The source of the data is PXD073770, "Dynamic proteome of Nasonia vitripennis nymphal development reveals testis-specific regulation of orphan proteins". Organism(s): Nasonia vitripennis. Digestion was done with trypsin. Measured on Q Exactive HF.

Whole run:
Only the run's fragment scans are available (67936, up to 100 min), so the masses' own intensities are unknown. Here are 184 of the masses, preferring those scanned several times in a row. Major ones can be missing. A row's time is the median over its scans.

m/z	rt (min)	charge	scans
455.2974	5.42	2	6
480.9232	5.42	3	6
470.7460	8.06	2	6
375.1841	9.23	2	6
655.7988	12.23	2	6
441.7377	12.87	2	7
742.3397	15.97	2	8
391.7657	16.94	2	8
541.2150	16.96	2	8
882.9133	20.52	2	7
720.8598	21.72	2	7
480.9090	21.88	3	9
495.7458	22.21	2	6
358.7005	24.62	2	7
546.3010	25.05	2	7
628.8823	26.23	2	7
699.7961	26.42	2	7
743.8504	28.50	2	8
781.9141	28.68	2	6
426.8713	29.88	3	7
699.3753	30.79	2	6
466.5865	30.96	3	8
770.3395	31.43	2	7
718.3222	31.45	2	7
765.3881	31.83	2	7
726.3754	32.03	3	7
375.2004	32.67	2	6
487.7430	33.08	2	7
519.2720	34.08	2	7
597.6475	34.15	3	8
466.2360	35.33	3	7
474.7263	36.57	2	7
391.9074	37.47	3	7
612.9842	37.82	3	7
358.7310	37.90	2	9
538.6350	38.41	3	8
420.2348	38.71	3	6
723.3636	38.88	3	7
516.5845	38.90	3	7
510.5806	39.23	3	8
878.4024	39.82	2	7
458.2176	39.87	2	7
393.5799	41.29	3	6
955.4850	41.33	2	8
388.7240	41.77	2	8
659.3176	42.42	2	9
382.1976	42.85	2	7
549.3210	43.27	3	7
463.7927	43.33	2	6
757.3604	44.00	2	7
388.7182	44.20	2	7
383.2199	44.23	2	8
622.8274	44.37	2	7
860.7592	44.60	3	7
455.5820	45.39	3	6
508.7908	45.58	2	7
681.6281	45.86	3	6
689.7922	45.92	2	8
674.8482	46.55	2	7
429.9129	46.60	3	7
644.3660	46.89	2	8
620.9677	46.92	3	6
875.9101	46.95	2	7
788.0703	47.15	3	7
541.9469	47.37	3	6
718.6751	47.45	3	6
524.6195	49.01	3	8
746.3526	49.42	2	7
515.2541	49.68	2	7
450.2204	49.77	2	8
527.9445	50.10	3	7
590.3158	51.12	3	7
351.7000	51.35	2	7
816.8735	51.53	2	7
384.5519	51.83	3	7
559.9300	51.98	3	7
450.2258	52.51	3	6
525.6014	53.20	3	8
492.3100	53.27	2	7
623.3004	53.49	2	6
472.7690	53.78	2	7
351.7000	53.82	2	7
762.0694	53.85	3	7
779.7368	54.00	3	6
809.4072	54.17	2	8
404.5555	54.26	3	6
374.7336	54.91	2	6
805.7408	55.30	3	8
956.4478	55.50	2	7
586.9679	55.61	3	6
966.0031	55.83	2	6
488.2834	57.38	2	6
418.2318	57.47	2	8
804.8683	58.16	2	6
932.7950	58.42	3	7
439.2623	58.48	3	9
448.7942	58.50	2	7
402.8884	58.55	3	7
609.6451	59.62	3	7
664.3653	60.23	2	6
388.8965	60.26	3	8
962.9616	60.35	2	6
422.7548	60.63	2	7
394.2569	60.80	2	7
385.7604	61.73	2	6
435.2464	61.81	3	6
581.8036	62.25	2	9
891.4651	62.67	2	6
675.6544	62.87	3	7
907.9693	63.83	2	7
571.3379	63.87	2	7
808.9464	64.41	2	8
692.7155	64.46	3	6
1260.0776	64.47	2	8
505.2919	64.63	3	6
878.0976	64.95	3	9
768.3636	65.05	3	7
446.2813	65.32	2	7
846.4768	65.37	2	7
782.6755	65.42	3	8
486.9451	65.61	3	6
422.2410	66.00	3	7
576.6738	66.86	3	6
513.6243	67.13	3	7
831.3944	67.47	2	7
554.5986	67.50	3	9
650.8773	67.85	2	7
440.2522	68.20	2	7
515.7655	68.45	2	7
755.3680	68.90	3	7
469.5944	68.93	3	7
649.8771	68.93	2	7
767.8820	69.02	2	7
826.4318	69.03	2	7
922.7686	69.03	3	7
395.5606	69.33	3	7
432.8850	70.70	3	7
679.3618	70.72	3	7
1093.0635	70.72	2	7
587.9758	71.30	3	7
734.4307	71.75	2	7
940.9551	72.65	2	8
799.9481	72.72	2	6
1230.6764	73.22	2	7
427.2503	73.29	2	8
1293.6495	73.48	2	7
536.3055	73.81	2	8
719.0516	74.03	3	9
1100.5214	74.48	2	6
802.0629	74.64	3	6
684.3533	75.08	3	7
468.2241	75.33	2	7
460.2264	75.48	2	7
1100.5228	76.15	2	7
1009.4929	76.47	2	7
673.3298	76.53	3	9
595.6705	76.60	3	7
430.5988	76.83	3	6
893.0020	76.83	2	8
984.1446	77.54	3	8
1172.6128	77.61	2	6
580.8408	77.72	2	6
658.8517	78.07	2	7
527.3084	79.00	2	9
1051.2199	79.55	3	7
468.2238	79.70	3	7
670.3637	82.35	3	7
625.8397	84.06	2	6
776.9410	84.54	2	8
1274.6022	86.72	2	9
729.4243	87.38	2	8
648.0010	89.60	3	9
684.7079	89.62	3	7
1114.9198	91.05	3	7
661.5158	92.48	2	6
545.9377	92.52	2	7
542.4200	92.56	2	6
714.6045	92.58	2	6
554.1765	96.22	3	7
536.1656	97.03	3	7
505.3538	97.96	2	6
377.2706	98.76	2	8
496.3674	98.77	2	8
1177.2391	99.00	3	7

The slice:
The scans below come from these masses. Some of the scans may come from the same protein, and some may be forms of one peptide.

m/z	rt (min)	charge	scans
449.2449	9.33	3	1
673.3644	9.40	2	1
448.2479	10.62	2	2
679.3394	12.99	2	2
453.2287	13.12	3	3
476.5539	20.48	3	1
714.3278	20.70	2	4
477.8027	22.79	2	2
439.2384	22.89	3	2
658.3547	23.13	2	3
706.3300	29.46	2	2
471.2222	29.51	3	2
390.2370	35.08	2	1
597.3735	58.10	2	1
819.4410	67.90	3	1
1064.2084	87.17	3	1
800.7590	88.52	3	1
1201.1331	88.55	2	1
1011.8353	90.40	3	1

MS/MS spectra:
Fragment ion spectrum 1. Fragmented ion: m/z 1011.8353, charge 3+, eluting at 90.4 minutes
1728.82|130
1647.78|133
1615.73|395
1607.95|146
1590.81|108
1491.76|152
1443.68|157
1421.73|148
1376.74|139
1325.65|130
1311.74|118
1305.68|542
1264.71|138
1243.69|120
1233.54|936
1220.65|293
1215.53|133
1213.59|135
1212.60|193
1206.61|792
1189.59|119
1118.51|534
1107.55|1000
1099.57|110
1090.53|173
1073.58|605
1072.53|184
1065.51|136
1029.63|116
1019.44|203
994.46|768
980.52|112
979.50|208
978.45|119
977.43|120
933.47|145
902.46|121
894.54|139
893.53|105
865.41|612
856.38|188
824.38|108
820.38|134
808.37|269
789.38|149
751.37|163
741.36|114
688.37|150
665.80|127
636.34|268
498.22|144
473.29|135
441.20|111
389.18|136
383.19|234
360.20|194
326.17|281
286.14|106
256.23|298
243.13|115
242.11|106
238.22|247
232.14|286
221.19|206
Peaks accounted for: 232.14 [y2], 360.20 [y3], 473.29 [y4], 636.34 [y5], 751.37 [y6], 865.41 [y7], 994.46 [y8], 1107.55 [y9], 1206.61 [y10], 1305.68 [y11], 1590.81 [y14], 741.36 [b6], 856.38 [b7], 1019.44 [b8], 1118.51 [b9], 1233.54 [b10], 665.80 [b11(2+)], 1443.68 [b12], 1615.73 [b14], 808.37 [b14(2+)], 1728.82 [b15], 977.43 [y8-NH3], 1090.53 [y9-NH3], 1189.59 [y10-NH3], 1215.53 [b10-H2O], 243.13 [internal IE], 286.14 [internal IDG], 326.17 [internal DPI], 383.19 [internal PIDG], 441.20 [internal DPID]
What it could be:
* DFIDHLDYVDPIDGIVVIENDYLQGR, probability 99%
Protein: Phosrestin-1 (A0A7M7GE38)

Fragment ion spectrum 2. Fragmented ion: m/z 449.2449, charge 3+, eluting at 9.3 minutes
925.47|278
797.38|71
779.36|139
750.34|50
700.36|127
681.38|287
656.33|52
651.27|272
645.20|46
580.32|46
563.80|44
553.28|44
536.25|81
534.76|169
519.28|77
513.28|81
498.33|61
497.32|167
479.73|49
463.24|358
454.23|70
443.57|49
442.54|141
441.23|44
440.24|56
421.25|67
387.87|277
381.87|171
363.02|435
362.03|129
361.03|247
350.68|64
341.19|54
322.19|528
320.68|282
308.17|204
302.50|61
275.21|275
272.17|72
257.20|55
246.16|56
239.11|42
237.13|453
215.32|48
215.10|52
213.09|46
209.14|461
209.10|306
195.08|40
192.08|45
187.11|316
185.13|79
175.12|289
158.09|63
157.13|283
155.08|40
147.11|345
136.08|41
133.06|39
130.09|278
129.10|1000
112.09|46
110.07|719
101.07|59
Peaks accounted for: 147.11 [y1], 275.21 [y2], 519.28 [y4], 656.33 [y5], 925.47 [y8], 463.24 [y8(2+)], 387.87 [y10(3+)], 185.13 [b2], 322.19 [b3], 421.25 [b4], 129.10 [y1-H2O], 130.09 [y1-NH3], 257.20 [y2-H2O], 187.11 [y3-NH3(2+)], 454.23 [y8-H2O(2+)], 157.13 [a2], 443.57 [precursor-NH3(3+)], 308.17 [internal AHV], 651.27 [internal PATHED], 110.07 [immonium H]
What it could be:
* LAHVPATHEDKK, probability 99%
Protein: TROVE domain-containing protein (100120795, A0A7M7G5R2)

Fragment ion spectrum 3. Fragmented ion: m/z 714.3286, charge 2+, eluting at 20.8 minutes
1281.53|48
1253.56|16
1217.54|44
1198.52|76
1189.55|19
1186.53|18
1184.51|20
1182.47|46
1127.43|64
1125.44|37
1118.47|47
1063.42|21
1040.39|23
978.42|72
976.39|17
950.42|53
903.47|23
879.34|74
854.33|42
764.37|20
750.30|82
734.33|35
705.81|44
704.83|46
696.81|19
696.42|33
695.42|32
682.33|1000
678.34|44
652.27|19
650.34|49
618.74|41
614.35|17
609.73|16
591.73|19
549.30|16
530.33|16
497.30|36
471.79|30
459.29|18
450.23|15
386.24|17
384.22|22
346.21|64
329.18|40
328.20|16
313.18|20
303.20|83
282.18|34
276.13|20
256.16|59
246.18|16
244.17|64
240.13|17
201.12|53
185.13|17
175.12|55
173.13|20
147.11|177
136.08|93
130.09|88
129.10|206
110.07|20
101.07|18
Peaks accounted for: 147.11 [y1], 246.18 [y2], 303.20 [y3], 450.23 [y4], 549.30 [y5], 678.34 [y6], 750.30 [b6], 879.34 [b7], 978.42 [b8], 1125.44 [b9], 1182.47 [b10], 591.73 [b10(2+)], 1281.53 [b11], 129.10 [y1-H2O], 130.09 [y1-NH3], 386.24 [y4-CH4SO], 1189.55 [y10-H2O], 1118.47 [b10-CH4SO], 1217.54 [b11-CH4SO], 950.42 [a8], 682.33 [precursor-CH4SO(2+)], 705.81 [precursor-NH3(2+)], 136.08 [immonium Y]
What it could be:
* YGREEDEVM(ox)GVK, probability 99%
Protein: Phosrestin-1 (A0A7M7GE38)

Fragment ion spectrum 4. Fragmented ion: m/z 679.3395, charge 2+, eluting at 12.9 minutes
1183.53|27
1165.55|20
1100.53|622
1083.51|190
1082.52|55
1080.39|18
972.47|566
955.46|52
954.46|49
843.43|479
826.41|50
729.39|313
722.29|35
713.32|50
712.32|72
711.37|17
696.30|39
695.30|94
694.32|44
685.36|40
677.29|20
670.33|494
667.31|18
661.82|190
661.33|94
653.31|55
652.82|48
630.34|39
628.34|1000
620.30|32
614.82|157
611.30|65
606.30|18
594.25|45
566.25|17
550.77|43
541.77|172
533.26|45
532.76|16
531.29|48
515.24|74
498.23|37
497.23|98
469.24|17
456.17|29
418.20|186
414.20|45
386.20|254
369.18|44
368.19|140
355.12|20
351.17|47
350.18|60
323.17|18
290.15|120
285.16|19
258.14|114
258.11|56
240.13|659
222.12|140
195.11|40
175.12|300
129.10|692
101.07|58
Peaks accounted for: 175.12 [y1], 290.15 [y2], 418.20 [y3], 531.29 [y4], 628.34 [y5], 729.39 [y6], 843.43 [y7], 972.47 [y8], 1100.53 [y9], 550.77 [y9(2+)], 614.82 [y10(2+)], 258.14 [b2], 386.20 [b3], 515.24 [b4], 414.20 [b7(2+)], 711.37 [y6-H2O], 826.41 [y7-NH3], 954.46 [y8-H2O], 1082.52 [y9-H2O], 1083.51 [y9-NH3], 541.77 [y9-H2O(2+)], 606.30 [y10-NH3(2+)], 240.13 [b2-H2O], 368.19 [b3-H2O], 369.18 [b3-NH3], 497.23 [b4-H2O], 712.32 [b6-H2O], 1165.55 [b10-H2O], 670.33 [precursor-H2O(2+)], 258.11 [internal QE], 101.07 [immonium Q], 955.46 [y8-H2O 13C]
What it could be:
* EKQENTPIQDR, probability 99%
Protein: Phosrestin-1 (A0A7M7GE38)

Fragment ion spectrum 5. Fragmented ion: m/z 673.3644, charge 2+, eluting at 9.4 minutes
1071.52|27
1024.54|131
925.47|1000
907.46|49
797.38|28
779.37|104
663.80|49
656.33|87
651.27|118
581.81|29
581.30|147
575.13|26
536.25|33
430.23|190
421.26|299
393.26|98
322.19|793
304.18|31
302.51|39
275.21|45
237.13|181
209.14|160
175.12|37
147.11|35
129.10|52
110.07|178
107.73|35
Same neutral mass as scan 2, at another charge and at about the same time. Recurring here: scan 2's b3, b4, y1, y2, y5 and y8.
Peaks accounted for: 147.11 [y1], 275.21 [y2], 656.33 [y5], 925.47 [y8], 1024.54 [y9], 581.30 [y10(2+)], 322.19 [b3], 421.26 [b4], 1071.52 [b10], 129.10 [y1-H2O], 907.46 [y8-H2O], 304.18 [b3-H2O], 393.26 [a4], 209.14 [internal HV-CO], 237.13 [internal HV], 651.27 [internal PATHED], 110.07 [immonium H]
What it could be:
* LAHVPATHEDKK, probability 99%
Protein: TROVE domain-containing protein (100120795, A0A7M7G5R2)

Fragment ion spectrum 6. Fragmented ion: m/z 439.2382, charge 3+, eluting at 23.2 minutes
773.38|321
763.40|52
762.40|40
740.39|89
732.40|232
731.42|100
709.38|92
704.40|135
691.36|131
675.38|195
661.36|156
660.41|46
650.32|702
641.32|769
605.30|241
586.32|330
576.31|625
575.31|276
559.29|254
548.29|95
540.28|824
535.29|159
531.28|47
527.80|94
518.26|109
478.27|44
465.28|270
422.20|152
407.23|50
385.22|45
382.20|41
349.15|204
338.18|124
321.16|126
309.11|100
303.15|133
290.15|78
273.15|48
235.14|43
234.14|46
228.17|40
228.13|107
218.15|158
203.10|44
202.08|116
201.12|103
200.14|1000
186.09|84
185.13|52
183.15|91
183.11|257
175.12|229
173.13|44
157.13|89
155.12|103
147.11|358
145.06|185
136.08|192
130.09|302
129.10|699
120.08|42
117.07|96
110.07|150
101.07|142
Peaks accounted for: 175.12 [y1], 338.18 [y2], 540.28 [y4], 641.32 [y5], 740.39 [y6], 228.17 [b2], 576.31 [b5], 675.38 [b6], 321.16 [y2-NH3], 422.20 [y3-NH3], 559.29 [b5-NH3], 349.15 [internal YGQ], 101.07 [immonium Q], 136.08 [immonium Y]
What it could be:
* KVYGQVTTTYR, probability 99%
Protein: Phosrestin-1 (A0A7M7GE38)
Probable second peptide in the scan: NLDQM(ox)LK (2+), giving 147.11 [y1], 228.13 [b2], 407.23 [y3], 535.29 [y4], 650.32 [y5], 763.40 [y6]

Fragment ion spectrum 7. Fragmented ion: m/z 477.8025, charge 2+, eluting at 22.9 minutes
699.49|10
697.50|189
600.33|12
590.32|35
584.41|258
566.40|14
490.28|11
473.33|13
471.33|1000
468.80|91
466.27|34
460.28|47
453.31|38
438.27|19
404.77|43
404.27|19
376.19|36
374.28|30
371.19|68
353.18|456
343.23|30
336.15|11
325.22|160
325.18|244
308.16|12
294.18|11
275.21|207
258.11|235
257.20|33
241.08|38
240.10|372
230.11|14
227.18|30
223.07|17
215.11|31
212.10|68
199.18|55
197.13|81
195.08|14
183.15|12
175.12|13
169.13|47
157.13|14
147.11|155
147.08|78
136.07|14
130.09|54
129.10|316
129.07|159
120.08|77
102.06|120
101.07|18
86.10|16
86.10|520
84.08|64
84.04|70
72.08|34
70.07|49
Peaks accounted for: 147.11 [y1], 275.21 [y2], 374.28 [y3], 471.33 [y4], 584.41 [y5], 697.50 [y6], 258.11 [b2], 371.19 [b3], 129.10 [y1-H2O], 130.09 [y1-NH3], 257.20 [y2-H2O], 453.31 [y4-H2O], 404.77 [y7-NH3(2+)], 240.10 [b2-H2O], 241.08 [b2-NH3], 353.18 [b3-H2O], 466.27 [b4-H2O], 102.06 [a1], 230.11 [a2], 468.80 [precursor-H2O(2+)], 169.13 [internal PV-CO], 197.13 [internal PV], 199.18 [internal II-CO], 227.18 [internal II], 325.22 [internal PVK], 70.07 [immonium P], 72.08 [immonium V], 84.04 [immonium E-H2O], 84.08 [immonium K-NH3], 86.10 [immonium L/I], 101.07 [immonium Q]
What it could be:
* EQIIPVKK, probability 99%
Protein: Phosrestin-1 (A0A7M7GE38)

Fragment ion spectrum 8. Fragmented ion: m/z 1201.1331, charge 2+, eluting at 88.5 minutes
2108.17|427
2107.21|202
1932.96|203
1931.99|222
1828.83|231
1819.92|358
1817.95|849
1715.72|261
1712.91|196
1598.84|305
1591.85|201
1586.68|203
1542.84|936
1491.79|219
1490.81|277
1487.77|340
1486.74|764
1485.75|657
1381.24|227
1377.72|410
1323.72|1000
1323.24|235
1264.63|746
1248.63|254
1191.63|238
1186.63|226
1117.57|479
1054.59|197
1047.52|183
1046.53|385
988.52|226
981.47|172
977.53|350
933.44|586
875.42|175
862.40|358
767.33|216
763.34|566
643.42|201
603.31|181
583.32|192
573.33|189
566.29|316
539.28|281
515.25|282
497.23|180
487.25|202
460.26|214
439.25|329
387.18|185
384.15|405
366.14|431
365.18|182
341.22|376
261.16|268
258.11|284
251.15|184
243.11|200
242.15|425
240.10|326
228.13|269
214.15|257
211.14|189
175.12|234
Peaks accounted for: 603.31 [y5], 763.34 [y6], 862.40 [y7], 933.44 [y8], 1046.53 [y9], 1117.57 [y10], 1264.63 [y11], 1377.72 [y12], 1490.81 [y13], 1591.85 [y14], 1817.95 [y16], 1931.99 [y17], 242.15 [b2], 341.22 [b3], 583.32 [b5], 387.18 [y3-NH3], 515.25 [y4-NH3], 566.29 [b5-NH3], 214.15 [a2], 1191.63 [precursor-H2O(2+)]
What it could be:
* QLVQNPETLIFALAVC(cam)AQQEK picked at isotope +1, probability 98%
Protein: TROVE domain-containing protein (100120795, A0A7M7G5R2)

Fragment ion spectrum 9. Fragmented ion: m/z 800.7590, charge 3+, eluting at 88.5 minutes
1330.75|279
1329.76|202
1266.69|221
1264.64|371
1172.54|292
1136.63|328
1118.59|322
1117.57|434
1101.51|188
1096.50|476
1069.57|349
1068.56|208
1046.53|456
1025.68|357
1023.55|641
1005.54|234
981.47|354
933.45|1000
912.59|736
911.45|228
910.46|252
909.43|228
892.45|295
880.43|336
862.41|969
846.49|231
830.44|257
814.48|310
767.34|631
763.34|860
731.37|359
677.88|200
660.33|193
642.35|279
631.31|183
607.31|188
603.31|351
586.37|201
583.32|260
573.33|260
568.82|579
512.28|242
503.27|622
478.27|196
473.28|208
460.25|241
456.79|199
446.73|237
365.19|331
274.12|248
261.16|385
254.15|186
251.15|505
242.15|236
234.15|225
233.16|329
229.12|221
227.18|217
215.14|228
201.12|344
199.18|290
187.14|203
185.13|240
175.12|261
Peaks accounted for: 603.31 [y5], 763.34 [y6], 862.41 [y7], 933.45 [y8], 1046.53 [y9], 1117.57 [y10], 1264.64 [y11], 242.15 [b2], 583.32 [b5], 910.46 [b8], 1023.55 [b9], 1136.63 [b10], 892.45 [b8-H2O], 1005.54 [b9-H2O]
What it could be:
* QLVQNPETLIFALAVC(cam)AQQEK, probability 99%
Protein: TROVE domain-containing protein (100120795, A0A7M7G5R2)
Probable second peptide in the scan: LFAQLIENNDFDTLC(cam)EIMSK (3+), giving 261.16 [b2], 365.19 [y3], 460.25 [b4], 478.27 [y4], 607.31 [y5], 767.34 [y6], 880.43 [y7], 981.47 [y8], 1096.50 [y9]

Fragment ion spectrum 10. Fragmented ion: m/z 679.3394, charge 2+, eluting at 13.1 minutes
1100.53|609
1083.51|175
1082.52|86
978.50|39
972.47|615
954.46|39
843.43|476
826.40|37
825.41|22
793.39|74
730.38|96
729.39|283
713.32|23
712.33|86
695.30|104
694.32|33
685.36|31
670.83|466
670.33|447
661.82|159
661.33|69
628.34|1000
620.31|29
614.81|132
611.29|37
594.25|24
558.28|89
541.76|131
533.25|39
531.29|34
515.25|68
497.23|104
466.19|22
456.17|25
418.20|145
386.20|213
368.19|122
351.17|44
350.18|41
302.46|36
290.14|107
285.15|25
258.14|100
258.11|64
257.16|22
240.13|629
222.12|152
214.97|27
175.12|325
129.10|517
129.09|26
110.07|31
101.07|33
Same precursor as scan 4 and at about the same time. Recurring here: that scan's y3, y4, y5, y6, y7, y8, y9 and y10(2+).
Peaks accounted for: 175.12 [y1], 290.14 [y2], 418.20 [y3], 531.29 [y4], 628.34 [y5], 729.39 [y6], 843.43 [y7], 972.47 [y8], 1100.53 [y9], 614.81 [y10(2+)], 258.14 [b2], 386.20 [b3], 515.25 [b4], 825.41 [y7-H2O], 826.40 [y7-NH3], 954.46 [y8-H2O], 1082.52 [y9-H2O], 1083.51 [y9-NH3], 541.76 [y9-H2O(2+)], 240.13 [b2-H2O], 368.19 [b3-H2O], 497.23 [b4-H2O], 712.33 [b6-H2O], 670.33 [precursor-H2O(2+)], 670.83 [precursor-NH3(2+)], 257.16 [internal KQ], 258.11 [internal QE], 101.07 [immonium Q]
What it could be:
* EKQENTPIQDR, probability 99%
Protein: Phosrestin-1 (A0A7M7GE38)

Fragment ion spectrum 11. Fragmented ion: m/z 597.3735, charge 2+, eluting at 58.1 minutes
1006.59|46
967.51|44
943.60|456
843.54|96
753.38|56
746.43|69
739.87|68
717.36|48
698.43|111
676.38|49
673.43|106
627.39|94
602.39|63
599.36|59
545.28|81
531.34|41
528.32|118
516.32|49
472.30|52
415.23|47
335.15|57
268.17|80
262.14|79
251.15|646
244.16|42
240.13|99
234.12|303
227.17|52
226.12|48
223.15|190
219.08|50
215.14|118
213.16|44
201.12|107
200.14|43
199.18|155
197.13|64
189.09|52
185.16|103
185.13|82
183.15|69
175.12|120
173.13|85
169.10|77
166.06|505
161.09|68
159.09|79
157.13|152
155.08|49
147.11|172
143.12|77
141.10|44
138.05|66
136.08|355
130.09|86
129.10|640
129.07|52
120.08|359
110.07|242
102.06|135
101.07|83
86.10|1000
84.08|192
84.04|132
Peaks accounted for: 147.11 [y1], 943.60 [y9], 472.30 [y9(2+)], 251.15 [b2], 129.10 [y1-H2O], 130.09 [y1-NH3], 223.15 [a2], 268.17 [internal PAV], 415.23 [internal PAVF], 528.32 [internal PAVFL], 627.39 [internal PAVFLV], 84.08 [immonium K-NH3], 86.10 [immonium L/I], 110.07 [immonium H], 120.08 [immonium F]
What it could be:
* IHPAVFLVAVK, probability 60%
* something else, probability 40%
Protein: TROVE domain-containing protein (100120795, A0A7M7G5R2), if the peptide is right

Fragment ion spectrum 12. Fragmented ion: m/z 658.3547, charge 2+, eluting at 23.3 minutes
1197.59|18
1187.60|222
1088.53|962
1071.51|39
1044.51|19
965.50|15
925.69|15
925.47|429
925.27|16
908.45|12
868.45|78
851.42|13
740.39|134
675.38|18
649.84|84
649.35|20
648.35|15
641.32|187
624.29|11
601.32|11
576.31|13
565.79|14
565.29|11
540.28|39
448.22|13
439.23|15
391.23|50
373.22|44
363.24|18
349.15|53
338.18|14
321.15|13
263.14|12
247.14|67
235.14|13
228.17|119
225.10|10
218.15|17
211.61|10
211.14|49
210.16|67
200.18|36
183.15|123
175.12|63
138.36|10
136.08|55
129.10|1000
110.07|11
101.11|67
The same neutral mass as scan 6, at another charge and at about the same time. The peaks in common include that scan's b2, b5, b6, y1, y2, y4, y5 and y6.
Peaks accounted for: 175.12 [y1], 338.18 [y2], 439.23 [y3], 540.28 [y4], 641.32 [y5], 740.39 [y6], 868.45 [y7], 925.47 [y8], 1088.53 [y9], 1187.60 [y10], 228.17 [b2], 391.23 [b3], 576.31 [b5], 675.38 [b6], 321.15 [y2-NH3], 624.29 [y5-NH3], 851.42 [y7-NH3], 908.45 [y8-NH3], 1071.51 [y9-NH3], 210.16 [b2-H2O], 211.14 [b2-NH3], 373.22 [b3-H2O], 101.11 [a1], 200.18 [a2], 363.24 [a3], 649.35 [precursor-H2O(2+)], 649.84 [precursor-NH3(2+)], 235.14 [internal VY-CO], 263.14 [internal VY], 349.15 [internal YGQ], 448.22 [internal VYGQ], 136.08 [immonium Y]
What it could be:
* KVYGQVTTTYR, probability 99%
Protein: Phosrestin-1 (A0A7M7GE38)

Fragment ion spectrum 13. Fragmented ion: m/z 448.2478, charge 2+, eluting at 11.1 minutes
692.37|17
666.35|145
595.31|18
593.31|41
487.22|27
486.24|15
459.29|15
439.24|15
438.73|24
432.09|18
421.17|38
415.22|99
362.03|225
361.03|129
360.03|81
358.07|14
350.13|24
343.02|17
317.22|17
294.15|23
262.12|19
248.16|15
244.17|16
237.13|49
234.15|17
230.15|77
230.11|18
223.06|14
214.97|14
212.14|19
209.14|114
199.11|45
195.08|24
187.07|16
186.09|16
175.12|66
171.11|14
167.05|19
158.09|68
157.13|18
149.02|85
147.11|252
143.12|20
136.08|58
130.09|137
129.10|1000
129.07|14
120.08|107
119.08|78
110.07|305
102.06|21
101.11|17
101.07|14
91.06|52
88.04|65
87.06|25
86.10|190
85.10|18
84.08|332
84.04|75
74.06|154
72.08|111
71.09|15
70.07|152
Peaks accounted for: 147.11 [y1], 317.22 [y3], 595.31 [y5], 666.35 [y6], 230.15 [b2], 129.10 [y1-H2O], 130.09 [y1-NH3], 415.22 [y4-NH3], 212.14 [b2-H2O], 74.06 [a1], 350.13 [internal AYD], 72.08 [immonium V], 84.08 [immonium K-NH3], 88.04 [immonium D], 101.11 [immonium K], 136.08 [immonium Y]
What it could be:
* TKAYDAVK, probability 55%
* something else, probability 45%
Protein: TROVE domain-containing protein (100120795, A0A7M7G5R2), if the peptide is right

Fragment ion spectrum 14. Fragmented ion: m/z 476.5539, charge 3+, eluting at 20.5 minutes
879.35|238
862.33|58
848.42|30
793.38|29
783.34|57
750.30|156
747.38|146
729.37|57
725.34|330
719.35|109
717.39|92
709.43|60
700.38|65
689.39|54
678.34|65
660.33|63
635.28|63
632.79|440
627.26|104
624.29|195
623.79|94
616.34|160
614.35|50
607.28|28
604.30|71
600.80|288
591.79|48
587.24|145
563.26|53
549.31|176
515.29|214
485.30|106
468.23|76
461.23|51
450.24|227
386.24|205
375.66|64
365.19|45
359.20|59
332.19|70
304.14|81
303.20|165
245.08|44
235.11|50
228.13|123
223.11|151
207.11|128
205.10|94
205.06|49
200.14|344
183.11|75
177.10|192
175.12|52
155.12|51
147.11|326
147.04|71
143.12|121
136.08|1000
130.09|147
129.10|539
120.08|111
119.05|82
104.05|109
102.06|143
Same neutral mass as scan 3, at another charge and at about the same time. The peaks in common include that scan's b6, b7, y1, y3, y4, y5 and y6.
Peaks accounted for: 147.11 [y1], 303.20 [y3], 450.24 [y4], 549.31 [y5], 678.34 [y6], 793.38 [y7], 632.79 [y11(2+)], 635.28 [b5], 750.30 [b6], 375.66 [b6(2+)], 879.35 [b7], 129.10 [y1-H2O], 130.09 [y1-NH3], 386.24 [y4-CH4SO], 485.30 [y5-CH4SO], 614.35 [y6-CH4SO], 660.33 [y6-H2O], 729.37 [y7-CH4SO], 600.80 [y11-CH4SO(2+)], 623.79 [y11-H2O(2+)], 862.33 [b7-NH3], 607.28 [a5], 205.06 [internal M(ox)G], 245.08 [internal ED], 102.06 [immonium E], 104.05 [immonium M], 136.08 [immonium Y]
What it could be:
* YGREEDEVM(ox)GVK, probability 99%
Protein: Phosrestin-1 (A0A7M7GE38)

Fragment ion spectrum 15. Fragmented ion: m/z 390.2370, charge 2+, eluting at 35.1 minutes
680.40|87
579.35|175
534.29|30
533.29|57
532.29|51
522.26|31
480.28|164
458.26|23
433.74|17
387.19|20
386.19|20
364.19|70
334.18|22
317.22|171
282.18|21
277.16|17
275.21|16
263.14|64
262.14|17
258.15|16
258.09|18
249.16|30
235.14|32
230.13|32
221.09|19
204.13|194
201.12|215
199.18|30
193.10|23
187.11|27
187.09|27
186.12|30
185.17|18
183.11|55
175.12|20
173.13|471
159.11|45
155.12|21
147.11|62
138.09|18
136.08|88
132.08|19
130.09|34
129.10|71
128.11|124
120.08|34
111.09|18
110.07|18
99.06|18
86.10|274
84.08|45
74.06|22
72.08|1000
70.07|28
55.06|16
Peaks accounted for: 147.11 [y1], 204.13 [y2], 317.22 [y3], 480.28 [y4], 579.35 [y5], 680.40 [y6], 201.12 [b2], 129.10 [y1-H2O], 130.09 [y1-NH3], 186.12 [y2-H2O], 187.11 [y2-NH3], 183.11 [b2-H2O], 282.18 [b3-H2O], 173.13 [a2], 235.14 [internal VY-CO], 249.16 [internal YL-CO], 263.14 [internal VY], 277.16 [internal YL], 334.18 [internal YLG], 364.19 [internal TVY], 72.08 [immonium V], 74.06 [immonium T], 84.08 [immonium K-NH3], 86.10 [immonium L/I], 136.08 [immonium Y]
What it could be:
* VTVYLGK, probability 99%
Protein: Phosrestin-1 (A0A7M7GE38)

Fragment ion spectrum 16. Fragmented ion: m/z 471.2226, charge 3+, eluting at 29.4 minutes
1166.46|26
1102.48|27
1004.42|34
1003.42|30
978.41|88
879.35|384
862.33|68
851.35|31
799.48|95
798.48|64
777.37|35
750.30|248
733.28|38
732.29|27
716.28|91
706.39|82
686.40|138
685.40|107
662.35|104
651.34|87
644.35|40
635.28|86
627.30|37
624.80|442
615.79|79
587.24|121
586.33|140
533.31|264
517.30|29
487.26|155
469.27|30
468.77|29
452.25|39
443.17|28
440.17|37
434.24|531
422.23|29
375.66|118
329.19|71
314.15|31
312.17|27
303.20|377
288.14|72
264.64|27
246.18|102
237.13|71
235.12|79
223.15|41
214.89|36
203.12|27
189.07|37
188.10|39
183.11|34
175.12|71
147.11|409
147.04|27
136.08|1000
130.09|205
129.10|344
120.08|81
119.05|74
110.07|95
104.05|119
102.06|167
Compared with scan 14, this peptide measures about 15.99 Da lighter. Recurring here: scan 14's b5, b6, b6(2+), b7, y1 and y3. Moved by the same mass, divided by the ion's charge: that scan's y4 to 434.24, y5 to 533.31, y6 to 662.35, y7 to 777.37, y11(2+) to 624.80.
Peaks accounted for: 147.11 [y1], 246.18 [y2], 303.20 [y3], 434.24 [y4], 533.31 [y5], 662.35 [y6], 777.37 [y7], 624.80 [y11(2+)], 635.28 [b5], 750.30 [b6], 375.66 [b6(2+)], 879.35 [b7], 440.17 [b7(2+)], 978.41 [b8], 129.10 [y1-H2O], 130.09 [y1-NH3], 644.35 [y6-H2O], 615.79 [y11-H2O(2+)], 732.29 [b6-H2O], 733.28 [b6-NH3], 851.35 [a7], 189.07 [internal MG], 288.14 [internal VMG], 102.06 [immonium E], 104.05 [immonium M], 136.08 [immonium Y]
What it could be:
* YGREEDEVMGVK, probability 99%
Protein: Phosrestin-1 (A0A7M7GE38)
Probable second peptide in the scan: NTC(cam)PHIVVGTPGR (3+), giving 175.12 [y1], 329.19 [y3], 487.26 [y5], 586.33 [y6], 685.40 [y7], 798.48 [y8]

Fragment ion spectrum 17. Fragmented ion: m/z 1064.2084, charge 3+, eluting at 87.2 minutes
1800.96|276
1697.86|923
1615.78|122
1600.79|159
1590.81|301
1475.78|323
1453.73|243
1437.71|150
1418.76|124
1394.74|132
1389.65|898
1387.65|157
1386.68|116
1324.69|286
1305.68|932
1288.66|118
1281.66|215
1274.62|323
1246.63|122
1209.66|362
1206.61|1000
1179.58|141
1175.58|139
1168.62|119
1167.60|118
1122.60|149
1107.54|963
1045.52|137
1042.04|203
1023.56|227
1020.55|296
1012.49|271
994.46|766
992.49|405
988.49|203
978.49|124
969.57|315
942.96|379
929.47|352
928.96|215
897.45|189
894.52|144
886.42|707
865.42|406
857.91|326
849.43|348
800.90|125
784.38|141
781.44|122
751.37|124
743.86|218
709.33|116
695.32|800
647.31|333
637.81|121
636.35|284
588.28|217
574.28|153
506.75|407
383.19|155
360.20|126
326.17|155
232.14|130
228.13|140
Peaks accounted for: 232.14 [y2], 360.20 [y3], 636.35 [y5], 751.37 [y6], 865.42 [y7], 994.46 [y8], 1107.54 [y9], 1206.61 [y10], 1305.68 [y11], 1418.76 [y12], 1475.78 [y13], 1590.81 [y14], 1800.96 [y16], 647.31 [b5], 784.38 [b6], 897.45 [b7], 1012.49 [b8], 506.75 [b8(2+)], 588.28 [b9(2+)], 1274.62 [b10], 637.81 [b10(2+)], 1389.65 [b11], 695.32 [b11(2+)], 743.86 [b12(2+)], 857.91 [b14(2+)], 886.42 [b15(2+)], 942.96 [b16(2+)], 992.49 [b17(2+)], 1042.04 [b18(2+)], 1288.66 [y11-NH3], 1246.63 [a10], 326.17 [internal DPI], 383.19 [internal PIDG]
What it could be:
* RDFIDHLDYVDPIDGIVVIENDYLQGR picked at isotope +1, probability 99%
Protein: Phosrestin-1 (A0A7M7GE38)

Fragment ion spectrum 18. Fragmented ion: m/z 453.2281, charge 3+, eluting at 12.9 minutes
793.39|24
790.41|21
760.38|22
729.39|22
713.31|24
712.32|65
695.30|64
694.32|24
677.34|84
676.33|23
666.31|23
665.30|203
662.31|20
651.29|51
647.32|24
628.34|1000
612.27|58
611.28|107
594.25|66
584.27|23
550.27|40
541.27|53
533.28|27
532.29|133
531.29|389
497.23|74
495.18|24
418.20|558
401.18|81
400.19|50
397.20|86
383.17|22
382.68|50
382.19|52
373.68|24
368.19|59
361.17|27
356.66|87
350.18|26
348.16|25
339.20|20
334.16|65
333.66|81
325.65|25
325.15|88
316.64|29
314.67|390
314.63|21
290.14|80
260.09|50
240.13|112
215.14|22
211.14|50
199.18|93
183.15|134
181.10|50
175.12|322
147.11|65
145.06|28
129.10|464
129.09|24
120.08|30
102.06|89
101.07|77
Same neutral mass as scan 10, in a different charge state and at about the same time. Shared peaks include scan 10's y1, y2, y3, y4, y5 and y6.
Peaks accounted for: 175.12 [y1], 290.14 [y2], 418.20 [y3], 531.29 [y4], 628.34 [y5], 314.67 [y5(2+)], 729.39 [y6], 400.19 [y3-H2O], 401.18 [y3-NH3], 240.13 [b2-H2O], 368.19 [b3-H2O], 497.23 [b4-H2O], 611.28 [b5-H2O], 712.32 [b6-H2O], 713.31 [b6-NH3], 356.66 [b6-H2O(2+)], 102.06 [a1], 183.15 [internal PI-CO], 211.14 [internal PI], 339.20 [internal PIQ], 101.07 [immonium Q]
What it could be:
* EKQENTPIQDR, probability 99%
Protein: Phosrestin-1 (A0A7M7GE38)

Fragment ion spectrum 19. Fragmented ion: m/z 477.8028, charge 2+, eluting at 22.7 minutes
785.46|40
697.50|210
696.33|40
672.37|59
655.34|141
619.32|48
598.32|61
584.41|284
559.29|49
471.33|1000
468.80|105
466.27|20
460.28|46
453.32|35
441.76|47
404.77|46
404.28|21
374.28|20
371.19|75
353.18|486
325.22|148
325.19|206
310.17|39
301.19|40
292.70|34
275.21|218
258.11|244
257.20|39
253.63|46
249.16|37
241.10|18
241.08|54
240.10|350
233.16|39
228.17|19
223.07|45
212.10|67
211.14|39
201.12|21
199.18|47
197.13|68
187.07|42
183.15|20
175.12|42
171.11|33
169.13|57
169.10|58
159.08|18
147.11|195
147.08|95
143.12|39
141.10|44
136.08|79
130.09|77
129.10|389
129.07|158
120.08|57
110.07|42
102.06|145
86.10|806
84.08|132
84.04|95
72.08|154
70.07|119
Same precursor as scan 7 and at about the same time. Recurring here: scan 7's b2, b3, y1, y2, y3, y4, y5 and y6.
Peaks accounted for: 147.11 [y1], 275.21 [y2], 374.28 [y3], 471.33 [y4], 584.41 [y5], 697.50 [y6], 258.11 [b2], 371.19 [b3], 129.10 [y1-H2O], 130.09 [y1-NH3], 257.20 [y2-H2O], 453.32 [y4-H2O], 404.77 [y7-NH3(2+)], 240.10 [b2-H2O], 241.08 [b2-NH3], 353.18 [b3-H2O], 466.27 [b4-H2O], 102.06 [a1], 468.80 [precursor-H2O(2+)], 169.13 [internal PV-CO], 183.15 [internal IP-CO], 197.13 [internal PV], 211.14 [internal IP], 228.17 [internal VK], 325.22 [internal PVK], 70.07 [immonium P], 72.08 [immonium V], 84.04 [immonium E-H2O], 84.08 [immonium K-NH3], 86.10 [immonium L/I]
What it could be:
* EQIIPVKK, probability 99%
Protein: Phosrestin-1 (A0A7M7GE38)

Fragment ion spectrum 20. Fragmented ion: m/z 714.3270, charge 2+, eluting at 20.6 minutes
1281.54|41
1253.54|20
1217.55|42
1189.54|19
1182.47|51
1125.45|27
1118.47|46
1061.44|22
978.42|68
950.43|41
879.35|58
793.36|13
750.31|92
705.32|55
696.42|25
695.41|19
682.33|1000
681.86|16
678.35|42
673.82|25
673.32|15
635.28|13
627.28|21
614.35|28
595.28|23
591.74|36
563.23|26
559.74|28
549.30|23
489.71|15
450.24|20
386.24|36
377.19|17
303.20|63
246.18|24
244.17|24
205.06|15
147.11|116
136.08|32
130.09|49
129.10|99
The same neutral mass as scan 14, at another charge and at about the same time. Recurring here: that scan's b5, b6, b7, y1, y3, y4, y5 and y6.
Peaks accounted for: 147.11 [y1], 246.18 [y2], 303.20 [y3], 450.24 [y4], 549.30 [y5], 678.35 [y6], 377.19 [b3], 635.28 [b5], 750.31 [b6], 879.35 [b7], 978.42 [b8], 489.71 [b8(2+)], 1125.45 [b9], 563.23 [b9(2+)], 1182.47 [b10], 591.74 [b10(2+)], 1281.54 [b11], 129.10 [y1-H2O], 130.09 [y1-NH3], 386.24 [y4-CH4SO], 614.35 [y6-CH4SO], 1189.54 [y10-H2O], 595.28 [y10-H2O(2+)], 1118.47 [b10-CH4SO], 1217.55 [b11-CH4SO], 1253.54 [a11], 682.33 [precursor-CH4SO(2+)], 705.32 [precursor-H2O(2+)], 136.08 [immonium Y]
What it could be:
* YGREEDEVM(ox)GVK, probability 99%
Protein: Phosrestin-1 (A0A7M7GE38)

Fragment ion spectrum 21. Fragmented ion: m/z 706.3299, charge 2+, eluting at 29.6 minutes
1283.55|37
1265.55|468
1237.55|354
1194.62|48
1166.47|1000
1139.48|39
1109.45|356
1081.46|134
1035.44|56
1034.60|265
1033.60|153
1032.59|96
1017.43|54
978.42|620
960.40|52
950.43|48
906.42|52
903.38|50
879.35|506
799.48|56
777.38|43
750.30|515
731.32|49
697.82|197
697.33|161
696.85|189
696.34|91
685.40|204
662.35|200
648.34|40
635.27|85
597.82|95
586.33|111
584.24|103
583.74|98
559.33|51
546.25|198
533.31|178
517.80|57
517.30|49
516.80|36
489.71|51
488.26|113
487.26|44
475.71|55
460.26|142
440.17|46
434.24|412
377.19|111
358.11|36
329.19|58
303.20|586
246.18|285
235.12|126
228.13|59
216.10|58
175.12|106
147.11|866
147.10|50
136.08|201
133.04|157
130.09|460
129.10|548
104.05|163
Same neutral mass as scan 16, in a different charge state and at about the same time. Shared peaks include that scan's b8, y1, y2, y3, y4, y5, y6 and y7.
Peaks accounted for: 147.11 [y1], 246.18 [y2], 303.20 [y3], 434.24 [y4], 533.31 [y5], 662.35 [y6], 777.38 [y7], 906.42 [y8], 377.19 [b3], 635.27 [b5], 750.30 [b6], 879.35 [b7], 440.17 [b7(2+)], 978.42 [b8], 489.71 [b8(2+)], 1109.45 [b9], 1166.47 [b10], 583.74 [b10(2+)], 1265.55 [b11], 129.10 [y1-H2O], 130.09 [y1-NH3], 960.40 [b8-H2O], 950.43 [a8], 1081.46 [a9], 1237.55 [a11], 697.33 [precursor-H2O(2+)], 697.82 [precursor-NH3(2+)], 104.05 [immonium M], 136.08 [immonium Y], 584.24 [b10(2+) 13C]
What it could be:
* YGREEDEVMGVK, probability 99%
Protein: Phosrestin-1 (A0A7M7GE38)

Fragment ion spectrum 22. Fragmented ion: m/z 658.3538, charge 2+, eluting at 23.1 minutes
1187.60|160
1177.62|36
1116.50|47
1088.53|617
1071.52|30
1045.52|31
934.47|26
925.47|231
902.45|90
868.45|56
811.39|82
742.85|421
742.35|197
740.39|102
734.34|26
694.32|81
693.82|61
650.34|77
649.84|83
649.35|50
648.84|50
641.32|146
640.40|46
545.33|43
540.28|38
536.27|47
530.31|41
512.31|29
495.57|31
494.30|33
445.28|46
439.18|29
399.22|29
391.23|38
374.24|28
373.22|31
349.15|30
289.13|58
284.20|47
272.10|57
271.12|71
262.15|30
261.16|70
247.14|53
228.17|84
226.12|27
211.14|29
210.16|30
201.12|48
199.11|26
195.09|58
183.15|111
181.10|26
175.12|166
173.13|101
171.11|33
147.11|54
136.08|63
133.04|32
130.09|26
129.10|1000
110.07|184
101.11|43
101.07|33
Same neutral mass as scan 6, in a different charge state and at about the same time. The peaks in common include that scan's b2, y1, y4, y5 and y6.
Peaks accounted for: 175.12 [y1], 540.28 [y4], 641.32 [y5], 740.39 [y6], 868.45 [y7], 925.47 [y8], 1088.53 [y9], 1187.60 [y10], 228.17 [b2], 391.23 [b3], 210.16 [b2-H2O], 211.14 [b2-NH3], 373.22 [b3-H2O], 101.11 [a1], 649.35 [precursor-H2O(2+)], 649.84 [precursor-NH3(2+)], 349.15 [internal YGQ], 101.07 [immonium Q], 136.08 [immonium Y]
What it could be:
* KVYGQVTTTYR, probability 99%
Protein: Phosrestin-1 (A0A7M7GE38)

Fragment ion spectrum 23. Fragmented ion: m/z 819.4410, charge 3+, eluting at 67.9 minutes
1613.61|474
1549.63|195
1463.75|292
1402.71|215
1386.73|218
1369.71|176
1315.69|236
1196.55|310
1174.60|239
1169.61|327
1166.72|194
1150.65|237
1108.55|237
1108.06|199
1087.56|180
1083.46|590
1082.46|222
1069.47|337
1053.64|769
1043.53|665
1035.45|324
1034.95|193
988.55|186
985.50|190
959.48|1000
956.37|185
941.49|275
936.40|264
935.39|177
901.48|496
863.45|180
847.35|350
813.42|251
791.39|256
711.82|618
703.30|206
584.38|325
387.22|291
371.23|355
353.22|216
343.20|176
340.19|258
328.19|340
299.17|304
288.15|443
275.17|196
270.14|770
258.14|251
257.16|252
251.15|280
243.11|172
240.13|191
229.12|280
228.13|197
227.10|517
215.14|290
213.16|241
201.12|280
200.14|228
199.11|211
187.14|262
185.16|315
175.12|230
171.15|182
Peaks accounted for: 275.17 [y2], 959.48 [y8], 1087.56 [y9], 1174.60 [y10], 1402.71 [y12], 1043.53 [y19(2+)], 1108.06 [y20(2+)], 371.23 [b3], 941.49 [b9], 1169.61 [b11], 1369.71 [b13], 863.45 [b16(2+)], 257.16 [y2-H2O], 258.14 [y2-NH3], 353.22 [b3-H2O], 813.42 [precursor-H2O(3+)], 270.14 [internal TSV-H2O], 288.15 [internal TSV], 340.19 [internal LEP]
What it could be:
* KLEPTSVDAIDLSKPMQWAAQK, probability 90%
Protein: TROVE domain-containing protein (100120795, A0A7M7G5R2)

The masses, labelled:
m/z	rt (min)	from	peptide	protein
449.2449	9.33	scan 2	LAHVPATHEDKK	TROVE domain-containing protein (A0A7M7G5R2)
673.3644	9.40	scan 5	LAHVPATHEDKK	TROVE domain-containing protein (A0A7M7G5R2)
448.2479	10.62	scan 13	TKAYDAVK (uncertain)	TROVE domain-containing protein (A0A7M7G5R2), if the peptide is right
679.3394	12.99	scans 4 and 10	EKQENTPIQDR	Phosrestin-1 (A0A7M7GE38)
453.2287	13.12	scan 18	EKQENTPIQDR	Phosrestin-1 (A0A7M7GE38)
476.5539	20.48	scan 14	YGREEDEVM(ox)GVK	Phosrestin-1 (A0A7M7GE38)
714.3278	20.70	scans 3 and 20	YGREEDEVM(ox)GVK	Phosrestin-1 (A0A7M7GE38)
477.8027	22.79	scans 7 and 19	EQIIPVKK	Phosrestin-1 (A0A7M7GE38)
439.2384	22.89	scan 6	KVYGQVTTTYR	Phosrestin-1 (A0A7M7GE38)
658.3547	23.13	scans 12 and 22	KVYGQVTTTYR	Phosrestin-1 (A0A7M7GE38)
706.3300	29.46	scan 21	YGREEDEVMGVK	Phosrestin-1 (A0A7M7GE38)
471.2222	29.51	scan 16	YGREEDEVMGVK	Phosrestin-1 (A0A7M7GE38)
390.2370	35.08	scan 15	VTVYLGK	Phosrestin-1 (A0A7M7GE38)
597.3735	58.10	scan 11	IHPAVFLVAVK (uncertain)	TROVE domain-containing protein (A0A7M7G5R2), if the peptide is right
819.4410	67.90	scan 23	KLEPTSVDAIDLSKPMQWAAQK	TROVE domain-containing protein (A0A7M7G5R2)
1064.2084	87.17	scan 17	RDFIDHLDYVDPIDGIVVIENDYLQGR picked at isotope +1	Phosrestin-1 (A0A7M7GE38)
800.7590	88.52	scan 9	QLVQNPETLIFALAVC(cam)AQQEK	TROVE domain-containing protein (A0A7M7G5R2)
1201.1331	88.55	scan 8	QLVQNPETLIFALAVC(cam)AQQEK picked at isotope +1	TROVE domain-containing protein (A0A7M7G5R2)
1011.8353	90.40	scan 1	DFIDHLDYVDPIDGIVVIENDYLQGR	Phosrestin-1 (A0A7M7GE38)

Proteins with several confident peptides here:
- Scans 1, 3, 4, 6, 7, 10, 12, 14, 15, 16, 17, 18, 19, 20, 21 and 22: 7 peptides of Phosrestin-1 (A0A7M7GE38). These scans cover residues 25-81 and 91-109 of its 414 residues.
- Scans 2, 5, 8, 9 and 23: 3 peptides of TROVE domain-containing protein (100120795, A0A7M7G5R2). These scans cover residues 87-107, 191-202 and 461-482 of its 563 residues. Scans 11 and 13 may belong here too.